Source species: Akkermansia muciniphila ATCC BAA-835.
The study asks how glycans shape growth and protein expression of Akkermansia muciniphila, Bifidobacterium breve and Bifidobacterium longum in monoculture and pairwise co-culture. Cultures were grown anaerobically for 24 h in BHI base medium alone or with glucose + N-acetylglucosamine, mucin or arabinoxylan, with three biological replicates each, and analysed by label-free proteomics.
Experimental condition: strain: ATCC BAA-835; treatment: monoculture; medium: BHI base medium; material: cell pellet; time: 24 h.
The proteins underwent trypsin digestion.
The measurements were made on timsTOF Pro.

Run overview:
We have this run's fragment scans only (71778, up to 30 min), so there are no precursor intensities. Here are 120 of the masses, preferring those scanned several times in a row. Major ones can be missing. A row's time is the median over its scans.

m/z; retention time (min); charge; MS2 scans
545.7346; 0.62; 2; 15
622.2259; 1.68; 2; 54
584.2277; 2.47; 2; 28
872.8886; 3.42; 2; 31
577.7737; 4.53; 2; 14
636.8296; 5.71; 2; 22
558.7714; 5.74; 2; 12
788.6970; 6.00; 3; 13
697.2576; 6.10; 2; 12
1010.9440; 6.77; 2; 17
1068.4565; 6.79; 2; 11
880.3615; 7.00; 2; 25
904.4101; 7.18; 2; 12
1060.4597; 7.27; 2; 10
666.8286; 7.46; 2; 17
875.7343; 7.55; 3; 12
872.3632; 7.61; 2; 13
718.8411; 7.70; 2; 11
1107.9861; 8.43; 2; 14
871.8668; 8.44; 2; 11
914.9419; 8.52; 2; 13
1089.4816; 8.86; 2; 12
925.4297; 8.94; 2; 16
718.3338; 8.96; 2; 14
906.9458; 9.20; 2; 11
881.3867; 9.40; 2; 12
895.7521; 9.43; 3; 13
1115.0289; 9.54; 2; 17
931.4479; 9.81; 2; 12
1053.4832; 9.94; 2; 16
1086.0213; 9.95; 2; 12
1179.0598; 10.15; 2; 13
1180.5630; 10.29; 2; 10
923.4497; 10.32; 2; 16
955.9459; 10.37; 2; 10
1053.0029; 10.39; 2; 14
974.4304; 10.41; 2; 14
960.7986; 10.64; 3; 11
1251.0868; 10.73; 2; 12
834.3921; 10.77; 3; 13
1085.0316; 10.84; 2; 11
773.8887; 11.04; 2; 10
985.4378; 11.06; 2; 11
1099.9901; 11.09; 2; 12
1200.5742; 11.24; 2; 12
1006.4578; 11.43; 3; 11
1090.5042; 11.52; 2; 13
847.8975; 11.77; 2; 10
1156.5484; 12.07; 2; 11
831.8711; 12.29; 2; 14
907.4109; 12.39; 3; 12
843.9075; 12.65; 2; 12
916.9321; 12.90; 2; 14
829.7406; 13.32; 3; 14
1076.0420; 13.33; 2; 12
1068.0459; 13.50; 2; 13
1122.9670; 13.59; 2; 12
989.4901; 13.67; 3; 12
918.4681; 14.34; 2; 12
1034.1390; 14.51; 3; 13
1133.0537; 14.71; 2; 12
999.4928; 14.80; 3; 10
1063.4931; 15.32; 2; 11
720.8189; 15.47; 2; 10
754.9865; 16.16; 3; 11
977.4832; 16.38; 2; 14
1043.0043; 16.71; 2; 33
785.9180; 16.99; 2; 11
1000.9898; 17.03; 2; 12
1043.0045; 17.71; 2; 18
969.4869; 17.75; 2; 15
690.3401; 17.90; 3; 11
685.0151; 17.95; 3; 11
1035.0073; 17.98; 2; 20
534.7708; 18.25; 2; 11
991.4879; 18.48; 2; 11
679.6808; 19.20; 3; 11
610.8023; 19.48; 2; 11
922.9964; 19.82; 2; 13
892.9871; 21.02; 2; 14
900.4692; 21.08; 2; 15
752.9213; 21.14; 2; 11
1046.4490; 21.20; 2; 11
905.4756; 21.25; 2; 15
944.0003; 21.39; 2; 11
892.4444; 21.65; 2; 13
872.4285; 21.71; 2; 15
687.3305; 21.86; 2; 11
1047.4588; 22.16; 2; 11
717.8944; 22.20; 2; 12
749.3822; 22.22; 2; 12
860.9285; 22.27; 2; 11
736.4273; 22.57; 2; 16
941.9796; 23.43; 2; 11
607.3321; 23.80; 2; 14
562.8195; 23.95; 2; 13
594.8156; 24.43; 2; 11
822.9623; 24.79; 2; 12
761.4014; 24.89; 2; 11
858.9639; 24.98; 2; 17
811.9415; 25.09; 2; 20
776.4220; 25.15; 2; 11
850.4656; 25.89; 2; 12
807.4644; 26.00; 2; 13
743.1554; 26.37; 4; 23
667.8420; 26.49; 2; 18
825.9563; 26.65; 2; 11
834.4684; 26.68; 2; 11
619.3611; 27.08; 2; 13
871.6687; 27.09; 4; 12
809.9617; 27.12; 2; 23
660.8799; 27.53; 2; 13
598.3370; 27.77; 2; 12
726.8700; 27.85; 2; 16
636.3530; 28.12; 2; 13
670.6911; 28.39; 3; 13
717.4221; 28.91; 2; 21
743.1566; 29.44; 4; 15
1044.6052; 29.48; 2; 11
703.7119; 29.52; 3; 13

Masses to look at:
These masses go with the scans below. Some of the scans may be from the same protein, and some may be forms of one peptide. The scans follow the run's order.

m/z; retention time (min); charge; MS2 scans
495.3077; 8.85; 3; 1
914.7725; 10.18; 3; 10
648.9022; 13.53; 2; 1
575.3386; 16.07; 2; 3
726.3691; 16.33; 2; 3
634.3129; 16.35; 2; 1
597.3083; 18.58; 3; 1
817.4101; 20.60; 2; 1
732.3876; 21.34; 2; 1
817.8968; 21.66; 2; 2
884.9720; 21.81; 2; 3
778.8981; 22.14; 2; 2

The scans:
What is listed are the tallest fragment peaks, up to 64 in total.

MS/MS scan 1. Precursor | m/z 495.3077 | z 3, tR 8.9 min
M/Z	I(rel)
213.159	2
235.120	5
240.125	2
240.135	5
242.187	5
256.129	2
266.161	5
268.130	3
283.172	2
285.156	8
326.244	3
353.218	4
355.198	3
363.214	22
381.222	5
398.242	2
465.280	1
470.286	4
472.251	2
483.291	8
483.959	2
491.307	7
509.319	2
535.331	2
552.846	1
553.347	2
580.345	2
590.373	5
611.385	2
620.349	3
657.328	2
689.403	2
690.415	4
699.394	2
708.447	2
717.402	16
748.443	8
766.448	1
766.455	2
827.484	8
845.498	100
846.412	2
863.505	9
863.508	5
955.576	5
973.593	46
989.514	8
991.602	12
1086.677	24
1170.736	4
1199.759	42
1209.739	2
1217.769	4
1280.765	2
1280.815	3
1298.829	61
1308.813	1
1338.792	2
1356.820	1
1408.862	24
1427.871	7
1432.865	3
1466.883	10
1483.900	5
Putative peptide: GLRARGHLVHVLR
Estimated probability: 90%
Source protein: Glycosyltransferase (CXU22_09095, A0A2N8HDA6)
Explained peaks: 381.222: b4-NH3, 535.331: y9-NH3++, 611.385: b6, 748.443: b7, 1086.677: y9, 1483.900: prec

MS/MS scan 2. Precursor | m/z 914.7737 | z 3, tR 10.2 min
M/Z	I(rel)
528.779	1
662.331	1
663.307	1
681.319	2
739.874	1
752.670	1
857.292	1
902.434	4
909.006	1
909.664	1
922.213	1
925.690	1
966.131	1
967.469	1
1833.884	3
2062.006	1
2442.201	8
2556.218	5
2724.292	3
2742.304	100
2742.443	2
Putative peptide: none found

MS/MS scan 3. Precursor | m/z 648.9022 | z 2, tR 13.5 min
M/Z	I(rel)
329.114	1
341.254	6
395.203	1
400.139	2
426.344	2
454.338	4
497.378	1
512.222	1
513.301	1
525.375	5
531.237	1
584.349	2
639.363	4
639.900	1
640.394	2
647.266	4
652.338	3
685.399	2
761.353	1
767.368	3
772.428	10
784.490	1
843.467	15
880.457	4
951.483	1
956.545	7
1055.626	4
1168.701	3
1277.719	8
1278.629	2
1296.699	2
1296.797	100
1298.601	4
Putative peptide: KIVIASTAPQIR
Estimated probability: 99%
Source protein: Glutamine amidotransferase class-II (Amuc_0458, B2UNI4)
Explained peaks: 341.254: b3, 426.344: a4, 454.338: b4, 497.378: a5, 525.375: b5, 584.349: y5, 639.900: prec-H2O++, 640.394: prec-NH3++, 685.399: y6, 772.428: y7, 784.490: b8, 843.467: y8, 956.545: y9, 1055.626: y10, 1168.701: y11, 1296.797: prec

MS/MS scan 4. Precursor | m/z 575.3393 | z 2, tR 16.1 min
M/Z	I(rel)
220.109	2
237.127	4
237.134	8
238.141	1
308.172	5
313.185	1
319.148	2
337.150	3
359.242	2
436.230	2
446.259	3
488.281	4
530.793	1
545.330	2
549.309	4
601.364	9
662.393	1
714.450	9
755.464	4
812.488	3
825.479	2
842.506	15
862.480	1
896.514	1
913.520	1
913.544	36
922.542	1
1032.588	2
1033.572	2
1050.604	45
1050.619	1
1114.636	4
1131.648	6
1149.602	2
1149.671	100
Putative peptide: VHAQLLEALR
Estimated probability: 99%
Source protein: Glutamine amidotransferase class-II (Amuc_0458, B2UNI4)
Explained peaks: 237.134: b2, 308.172: b3, 313.185: internal-AQL, 359.242: y3, 436.230: b4, 488.281: y4, 549.309: b5, 601.364: y5, 662.393: b6, 714.450: y6, 825.479: y7-NH3, 842.506: y7, 862.480: b8, 896.514: y8-NH3, 913.544: y8, 1032.588: y9-H2O, 1033.572: y9-NH3, 1050.604: y9, 1149.671: prec

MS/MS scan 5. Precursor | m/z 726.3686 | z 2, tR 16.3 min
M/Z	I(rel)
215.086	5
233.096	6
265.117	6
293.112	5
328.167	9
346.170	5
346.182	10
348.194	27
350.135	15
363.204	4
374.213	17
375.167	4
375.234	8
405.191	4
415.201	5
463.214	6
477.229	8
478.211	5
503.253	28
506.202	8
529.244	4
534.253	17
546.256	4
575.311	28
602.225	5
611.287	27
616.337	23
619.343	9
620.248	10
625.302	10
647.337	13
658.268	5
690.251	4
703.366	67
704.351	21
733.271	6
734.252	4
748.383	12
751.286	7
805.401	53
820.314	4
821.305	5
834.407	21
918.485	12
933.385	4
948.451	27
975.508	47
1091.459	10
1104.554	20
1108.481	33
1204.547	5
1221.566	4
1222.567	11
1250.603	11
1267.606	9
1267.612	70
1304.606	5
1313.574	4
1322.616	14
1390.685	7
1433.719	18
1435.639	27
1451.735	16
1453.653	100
Putative peptide: AIYEGLTEAEISR
Estimated probability: 99%
Source protein: Glutamine amidotransferase class-II (Amuc_0458, B2UNI4)
Explained peaks: 348.194: b3, 350.135: internal-YEG, 375.234: y3, 463.214: internal-IYEG, 477.229: b4, 534.253: b5, 575.311: y5, 619.343: a6, 625.302: y11-H2O++, 647.337: b6, 704.351: y6, 748.383: b7, 805.401: y7, 918.485: y8, 975.508: y9, 1104.554: y10, 1267.612: y11, 1451.735: prec
Probably mixed in: MTLC(+57.02)NMSIEGAAR (2+), giving 233.096: b2, 374.213: y4, 503.253: y5, 616.337: y6, 620.248: b5, 703.366: y7, 751.286: b6, 834.407: y8, 948.451: y9, 1108.481: y10, 1221.566: y11, 1322.616: y12

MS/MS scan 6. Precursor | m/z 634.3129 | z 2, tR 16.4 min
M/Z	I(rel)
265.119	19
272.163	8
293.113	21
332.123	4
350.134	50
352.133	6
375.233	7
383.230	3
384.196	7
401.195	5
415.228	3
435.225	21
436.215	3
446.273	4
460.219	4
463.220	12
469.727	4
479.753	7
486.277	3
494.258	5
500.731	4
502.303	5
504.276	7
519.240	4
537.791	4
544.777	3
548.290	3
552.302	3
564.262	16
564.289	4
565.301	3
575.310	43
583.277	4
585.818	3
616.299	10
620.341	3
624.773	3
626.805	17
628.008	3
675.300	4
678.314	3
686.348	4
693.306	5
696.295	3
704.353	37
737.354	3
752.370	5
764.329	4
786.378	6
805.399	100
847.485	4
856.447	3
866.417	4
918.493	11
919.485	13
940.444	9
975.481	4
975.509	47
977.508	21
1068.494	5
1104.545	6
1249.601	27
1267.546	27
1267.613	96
Relative to scan 5, the neutral mass is about 184.11 Da lighter. The peaks in common include that scan's y3, y5, y6, y7, y8, y9 and y10. Shifted by that mass: that scan's b4 to 293.113 (b2 here), b5 to 350.134 (b3 here), b6 to 463.220 (b4 here), b7 to 564.262 (b5 here).
Putative peptide: YEGLTEAEISR
Estimated probability: 99%
Source protein: Glutamine amidotransferase class-II (Amuc_0458, B2UNI4)
Explained peaks: 265.119: a2, 293.113: b2, 332.123: b3-H2O, 350.134: b3, 375.233: y3, 435.225: a4, 463.220: b4, 504.276: y4, 564.262: b5, 575.310: y5, 675.300: b6-H2O, 686.348: y6-H2O, 693.306: b6, 704.353: y6, 805.399: y7, 918.493: y8, 975.509: y9, 1104.545: y10, 1267.613: prec

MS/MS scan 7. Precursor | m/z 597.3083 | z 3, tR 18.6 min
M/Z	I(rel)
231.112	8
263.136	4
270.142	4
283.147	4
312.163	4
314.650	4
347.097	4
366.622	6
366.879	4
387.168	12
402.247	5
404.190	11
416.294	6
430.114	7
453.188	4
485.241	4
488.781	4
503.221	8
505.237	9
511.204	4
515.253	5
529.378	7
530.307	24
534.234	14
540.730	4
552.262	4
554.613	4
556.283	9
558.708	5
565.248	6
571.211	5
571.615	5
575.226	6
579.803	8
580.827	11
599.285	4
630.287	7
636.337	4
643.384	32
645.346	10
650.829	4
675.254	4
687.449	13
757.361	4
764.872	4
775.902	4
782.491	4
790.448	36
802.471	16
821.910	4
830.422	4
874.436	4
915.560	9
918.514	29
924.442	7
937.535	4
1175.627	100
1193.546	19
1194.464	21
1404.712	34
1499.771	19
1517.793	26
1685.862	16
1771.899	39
Putative peptide: NGTLDENMLDSAILKR
Estimated probability: 99%
Source protein: Glutamine amidotransferase class-II (Amuc_0458, B2UNI4)
Explained peaks: 416.294: y3, 529.378: y4, 580.827: y10++, 636.337: y11-H2O++, 645.346: y11++, 687.449: y6, 802.471: y7, 915.560: y8, 1404.712: y12, 1499.771: y13-H2O, 1517.793: y13

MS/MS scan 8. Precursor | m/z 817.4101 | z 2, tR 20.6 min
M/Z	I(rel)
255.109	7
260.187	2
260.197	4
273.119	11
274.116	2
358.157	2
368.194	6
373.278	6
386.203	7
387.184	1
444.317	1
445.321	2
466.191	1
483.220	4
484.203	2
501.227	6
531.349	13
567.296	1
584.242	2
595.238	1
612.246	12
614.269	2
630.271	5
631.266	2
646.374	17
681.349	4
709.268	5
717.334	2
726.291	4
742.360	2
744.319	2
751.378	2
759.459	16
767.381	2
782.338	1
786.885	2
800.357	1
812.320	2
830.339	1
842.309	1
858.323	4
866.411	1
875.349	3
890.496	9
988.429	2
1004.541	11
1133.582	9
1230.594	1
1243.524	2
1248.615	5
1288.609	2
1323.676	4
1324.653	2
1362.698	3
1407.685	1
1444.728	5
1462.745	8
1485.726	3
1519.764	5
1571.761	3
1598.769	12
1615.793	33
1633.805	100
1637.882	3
Compared with scan 7, the neutral mass is about 156.10 Da lighter. Shifted by that mass: that scan's y3 to 260.197 (y2 here), y4 to 373.278 (y3 here), y6 to 531.349 (y5 here), y7 to 646.374 (y6 here), y8 to 759.459 (y7 here).
Putative peptide: NGTLDENMLDSAILK
Estimated probability: 99%
Source protein: Glutamine amidotransferase class-II (Amuc_0458, B2UNI4)
Explained peaks: 255.109: b3-H2O, 260.197: y2, 273.119: b3, 358.157: internal-LDE, 368.194: b4-H2O, 373.278: y3, 386.203: b4, 387.184: internal-GTLD, 444.317: y4, 483.220: b5-H2O, 484.203: b5-NH3, 501.227: b5, 531.349: y5, 567.296: y10++, 630.271: b6, 646.374: y6, 681.349: y12++, 744.319: b7, 751.378: y14-H2O++, 759.459: y7, 858.323: b8-NH3, 875.349: b8, 890.496: y8, 988.429: b9, 1004.541: y9, 1133.582: y10, 1230.594: y11-H2O, 1243.524: b12-H2O, 1248.615: y11, 1444.728: y13-H2O, 1462.745: y13, 1519.764: y14, 1633.805: prec

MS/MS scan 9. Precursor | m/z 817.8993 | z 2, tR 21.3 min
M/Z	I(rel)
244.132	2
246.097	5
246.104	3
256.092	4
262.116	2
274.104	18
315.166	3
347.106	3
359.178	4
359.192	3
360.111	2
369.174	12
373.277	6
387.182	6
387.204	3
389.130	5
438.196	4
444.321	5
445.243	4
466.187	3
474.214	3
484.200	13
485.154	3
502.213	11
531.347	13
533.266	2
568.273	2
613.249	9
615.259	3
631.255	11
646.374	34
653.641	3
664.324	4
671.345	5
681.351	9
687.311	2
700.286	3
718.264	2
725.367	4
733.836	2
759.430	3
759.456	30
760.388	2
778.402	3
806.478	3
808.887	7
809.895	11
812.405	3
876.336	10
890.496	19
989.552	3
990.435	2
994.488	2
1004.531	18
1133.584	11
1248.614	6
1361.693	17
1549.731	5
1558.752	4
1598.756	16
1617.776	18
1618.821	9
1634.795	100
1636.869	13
Compared with scan 8, the neutral mass is about 0.98 Da heavier. Shared peaks include scan 8's y5, y6, y7, y8, y9, y10, y11 and y12++. Shifted by that mass: scan 8's b3 to 274.104, b4 to 387.182, b5 to 502.213, b6 to 631.255, b8 to 876.336.
Putative peptide: N(+0.98)GTLDENMLDSAILK
Estimated probability: 99%
Source protein: Glutamine amidotransferase class-II (Amuc_0458, B2UNI4)
Explained peaks: 246.104: a3, 256.092: b3-H2O, 274.104: b3, 359.192: a4, 369.174: b4-H2O, 373.277: y3, 387.182: b4, 444.321: y4, 474.214: a5, 484.200: b5-H2O, 502.213: b5, 531.347: y5, 613.249: b6-H2O, 631.255: b6, 646.374: y6, 681.351: y12++, 759.456: y7, 760.388: y14++, 808.887: prec-H2O++, 876.336: b8, 890.496: y8, 1004.531: y9, 1133.584: y10, 1248.614: y11, 1361.693: y12, 1634.795: prec

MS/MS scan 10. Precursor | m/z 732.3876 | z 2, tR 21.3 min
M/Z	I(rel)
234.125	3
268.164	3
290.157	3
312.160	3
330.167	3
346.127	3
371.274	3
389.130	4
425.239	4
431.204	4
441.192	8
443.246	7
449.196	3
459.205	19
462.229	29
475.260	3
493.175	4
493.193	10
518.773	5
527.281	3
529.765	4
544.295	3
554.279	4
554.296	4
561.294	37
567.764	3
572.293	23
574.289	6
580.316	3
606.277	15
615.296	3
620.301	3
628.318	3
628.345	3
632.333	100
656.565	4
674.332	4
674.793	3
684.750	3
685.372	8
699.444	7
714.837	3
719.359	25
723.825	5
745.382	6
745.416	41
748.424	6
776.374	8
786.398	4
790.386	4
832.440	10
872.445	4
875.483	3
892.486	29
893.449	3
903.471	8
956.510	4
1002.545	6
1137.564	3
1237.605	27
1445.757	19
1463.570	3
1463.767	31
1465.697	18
Putative peptide: LITDEFIAVASER
Estimated probability: 99%
Source protein: Glutamine amidotransferase class-II (Amuc_0458, B2UNI4)
Explained peaks: 330.167: internal-ITD, 425.239: b4-H2O, 443.246: b4, 459.205: internal-ITDE, 462.229: y4, 493.193: internal-TDEF, 544.295: a5, 554.279: b5-H2O, 561.294: y5, 572.293: b5, 632.333: y6, 719.359: b6, 745.416: y7, 832.440: b7, 875.483: a8, 892.486: y8, 903.471: b8, 1002.545: b9, 1237.605: y11, 1463.767: prec

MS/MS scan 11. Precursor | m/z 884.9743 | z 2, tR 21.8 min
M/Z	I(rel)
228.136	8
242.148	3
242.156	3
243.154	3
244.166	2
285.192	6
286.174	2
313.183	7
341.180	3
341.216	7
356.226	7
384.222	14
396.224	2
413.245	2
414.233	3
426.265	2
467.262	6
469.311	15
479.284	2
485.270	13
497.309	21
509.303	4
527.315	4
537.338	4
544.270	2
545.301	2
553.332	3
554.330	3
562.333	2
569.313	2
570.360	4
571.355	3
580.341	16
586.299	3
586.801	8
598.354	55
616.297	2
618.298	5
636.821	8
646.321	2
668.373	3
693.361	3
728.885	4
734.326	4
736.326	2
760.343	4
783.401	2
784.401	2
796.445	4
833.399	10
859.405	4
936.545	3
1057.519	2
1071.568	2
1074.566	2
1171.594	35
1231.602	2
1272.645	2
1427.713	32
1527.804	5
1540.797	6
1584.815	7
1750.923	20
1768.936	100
Putative peptide: ALGAALTPQIVDSLEDR
Estimated probability: 99%
Source protein: Glutamine amidotransferase class-II (Amuc_0458, B2UNI4)
Explained peaks: 242.148: b3, 285.192: a4, 286.174: internal-ALT, 313.183: b4, 356.226: a5, 384.222: b5, 469.311: a6, 497.309: b6, 570.360: a7, 580.341: b7-H2O, 586.299: y10++, 598.354: b7, 636.821: y11++, 693.361: y12++, 728.885: y13++, 734.326: y6, 784.401: y15-NH3++, 833.399: y7, 936.545: b10, 1057.519: y9-NH3, 1171.594: y10, 1272.645: y11, 1527.804: y14, 1584.815: y15, 1768.936: prec
Probably mixed in: LNIPVC(+57.02)VLVDTNADPK (2+), giving 244.166: y2, 341.216: b3, 537.338: b5, 544.270: y5, 760.343: y7, 1071.568: y10, 1427.713: y13, 1540.797: y14

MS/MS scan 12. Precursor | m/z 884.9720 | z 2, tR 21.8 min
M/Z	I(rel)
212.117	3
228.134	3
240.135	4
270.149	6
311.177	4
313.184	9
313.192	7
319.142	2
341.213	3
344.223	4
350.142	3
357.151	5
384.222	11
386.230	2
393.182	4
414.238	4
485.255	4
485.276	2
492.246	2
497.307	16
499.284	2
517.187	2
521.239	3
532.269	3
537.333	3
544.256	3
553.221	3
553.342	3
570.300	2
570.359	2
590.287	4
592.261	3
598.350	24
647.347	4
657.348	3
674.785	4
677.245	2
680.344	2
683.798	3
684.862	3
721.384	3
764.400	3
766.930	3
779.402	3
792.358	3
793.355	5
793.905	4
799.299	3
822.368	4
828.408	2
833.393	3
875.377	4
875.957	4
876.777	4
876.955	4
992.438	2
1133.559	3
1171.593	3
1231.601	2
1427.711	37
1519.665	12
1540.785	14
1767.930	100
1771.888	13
Same precursor as scan 11 and at about the same time. The peaks in common include that scan's b4, b5, b6, b7, y7 and y10.
Putative peptide: ALGAALTPQIVDSLEDR
Estimated probability: 90%
Source protein: Glutamine amidotransferase class-II (Amuc_0458, B2UNI4)
Explained peaks: 313.184: b4, 384.222: b5, 497.307: b6, 532.269: y4, 570.359: a7, 598.350: b7, 684.862: y12-NH3++, 764.400: y14++, 833.393: y7, 875.957: prec-H2O++, 1171.593: y10

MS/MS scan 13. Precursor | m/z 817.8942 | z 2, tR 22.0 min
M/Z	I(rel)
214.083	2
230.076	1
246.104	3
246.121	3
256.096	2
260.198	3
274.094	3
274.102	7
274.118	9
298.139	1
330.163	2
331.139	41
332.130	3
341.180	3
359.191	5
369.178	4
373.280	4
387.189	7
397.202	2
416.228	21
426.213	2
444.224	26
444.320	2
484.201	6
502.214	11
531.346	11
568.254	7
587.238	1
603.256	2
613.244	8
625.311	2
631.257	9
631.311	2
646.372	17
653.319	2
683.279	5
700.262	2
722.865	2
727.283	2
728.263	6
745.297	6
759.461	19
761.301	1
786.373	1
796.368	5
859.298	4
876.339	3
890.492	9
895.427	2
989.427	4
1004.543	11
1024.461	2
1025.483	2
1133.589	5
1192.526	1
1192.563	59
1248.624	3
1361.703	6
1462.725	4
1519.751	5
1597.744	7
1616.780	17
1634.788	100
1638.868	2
The same precursor as scan 9. The peaks in common include that scan's y5, y6, y7, y8, y9, y10, y11 and y12.
Putative peptide: N(+0.98)GTLDENMLDSAILK
Estimated probability: 99%
Source protein: Glutamine amidotransferase class-II (Amuc_0458, B2UNI4)
Explained peaks: 246.104: a3, 256.096: b3-H2O, 260.198: y2, 274.102: b3, 330.163: internal-TLD, 359.191: a4, 369.178: b4-H2O, 373.280: y3, 387.189: b4, 444.320: y4, 484.201: b5-H2O, 502.214: b5, 531.346: y5, 613.244: b6-H2O, 631.257: b6, 646.372: y6, 722.865: y13-H2O++, 727.283: b7-H2O, 728.263: b7-NH3, 745.297: b7, 759.461: y7, 859.298: b8-NH3, 876.339: b8, 890.492: y8, 989.427: b9, 1004.543: y9, 1133.589: y10, 1248.624: y11, 1361.703: y12, 1462.725: y13, 1519.751: y14, 1634.788: prec

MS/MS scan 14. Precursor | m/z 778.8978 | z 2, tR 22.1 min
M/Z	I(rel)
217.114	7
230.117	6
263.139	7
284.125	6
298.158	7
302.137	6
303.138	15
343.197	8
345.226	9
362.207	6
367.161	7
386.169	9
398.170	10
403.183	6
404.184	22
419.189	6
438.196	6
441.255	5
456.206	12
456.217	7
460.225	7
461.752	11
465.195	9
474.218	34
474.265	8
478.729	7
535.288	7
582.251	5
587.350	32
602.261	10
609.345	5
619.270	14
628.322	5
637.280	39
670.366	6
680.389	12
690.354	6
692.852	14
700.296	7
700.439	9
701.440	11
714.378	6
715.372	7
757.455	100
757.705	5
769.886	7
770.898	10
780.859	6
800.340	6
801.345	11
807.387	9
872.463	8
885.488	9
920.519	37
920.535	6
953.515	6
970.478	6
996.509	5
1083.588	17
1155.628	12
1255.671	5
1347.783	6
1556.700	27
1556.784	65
Putative peptide: TAETAYYGLLEGLR
Estimated probability: 99%
Source protein: Glutamine amidotransferase class-II (Amuc_0458, B2UNI4)
Explained peaks: 284.125: b3-H2O, 302.137: b3, 345.226: y3, 398.170: internal-AYY, 403.183: b4, 456.206: b5-H2O, 465.195: internal-ETAY, 474.218: b5, 474.265: y4, 587.350: y5, 619.270: b6-H2O, 637.280: b6, 692.852: y12++, 700.439: y6, 757.455: y7, 769.886: prec-H2O++, 800.340: b7, 920.519: y8, 1083.588: y9, 1255.671: y11, 1556.784: prec

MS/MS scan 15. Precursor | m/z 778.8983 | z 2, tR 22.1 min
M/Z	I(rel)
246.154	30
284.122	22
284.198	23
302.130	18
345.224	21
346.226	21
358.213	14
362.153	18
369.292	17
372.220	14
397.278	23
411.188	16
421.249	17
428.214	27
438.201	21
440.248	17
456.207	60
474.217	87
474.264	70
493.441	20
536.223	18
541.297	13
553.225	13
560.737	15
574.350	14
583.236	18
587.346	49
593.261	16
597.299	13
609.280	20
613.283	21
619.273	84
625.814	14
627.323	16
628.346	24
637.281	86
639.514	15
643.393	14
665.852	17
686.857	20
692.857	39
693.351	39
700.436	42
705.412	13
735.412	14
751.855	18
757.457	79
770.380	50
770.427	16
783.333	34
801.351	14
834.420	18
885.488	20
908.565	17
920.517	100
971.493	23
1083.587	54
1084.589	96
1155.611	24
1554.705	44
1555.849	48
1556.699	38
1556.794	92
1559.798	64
Same precursor as scan 14 and at about the same time. The peaks in common include scan 14's y3, y4, y5, y6, y7, y8, y9 and y12++.
Putative peptide: TAETAYYGLLEGLR
Estimated probability: 99%
Source protein: Glutamine amidotransferase class-II (Amuc_0458, B2UNI4)
Explained peaks: 284.122: b3-H2O, 284.198: internal-GLL, 302.130: b3, 345.224: y3, 456.207: b5-H2O, 474.217: b5, 474.264: y4, 587.346: y5, 619.273: b6-H2O, 628.346: y11++, 637.281: b6, 692.857: y12++, 700.436: y6, 757.457: y7, 770.380: prec-NH3++, 920.517: y8, 1083.587: y9, 1556.794: prec

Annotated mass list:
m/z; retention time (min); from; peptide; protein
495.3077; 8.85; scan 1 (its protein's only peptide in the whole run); GLRARGHLVHVLR; Glycosyltransferase (A0A2N8HDA6) (rests on one peptide)
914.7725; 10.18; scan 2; unknown; -
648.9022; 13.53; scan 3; KIVIASTAPQIR; Glutamine amidotransferase class-II (B2UNI4)
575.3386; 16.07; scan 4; VHAQLLEALR; Glutamine amidotransferase class-II (B2UNI4)
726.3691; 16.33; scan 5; AIYEGLTEAEISR; Glutamine amidotransferase class-II (B2UNI4)
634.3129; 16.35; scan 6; YEGLTEAEISR; Glutamine amidotransferase class-II (B2UNI4)
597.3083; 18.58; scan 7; NGTLDENMLDSAILKR; Glutamine amidotransferase class-II (B2UNI4)
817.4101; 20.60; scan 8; NGTLDENMLDSAILK; Glutamine amidotransferase class-II (B2UNI4)
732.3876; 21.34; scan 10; LITDEFIAVASER; Glutamine amidotransferase class-II (B2UNI4)
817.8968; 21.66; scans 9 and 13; N(+0.98)GTLDENMLDSAILK; Glutamine amidotransferase class-II (B2UNI4)
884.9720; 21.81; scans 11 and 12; ALGAALTPQIVDSLEDR; Glutamine amidotransferase class-II (B2UNI4)
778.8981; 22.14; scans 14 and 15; TAETAYYGLLEGLR; Glutamine amidotransferase class-II (B2UNI4)

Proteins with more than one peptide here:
- Scans 3, 4, 5, 6, 7, 8, 9, 10, 11, 12, 13, 14 and 15: 9 peptides of Glutamine amidotransferase class-II (Amuc_0458, B2UNI4). These scans cover residues 263-275, 341-357, 369-382, 389-414, 487-498 and 556-568 of its 639 residues.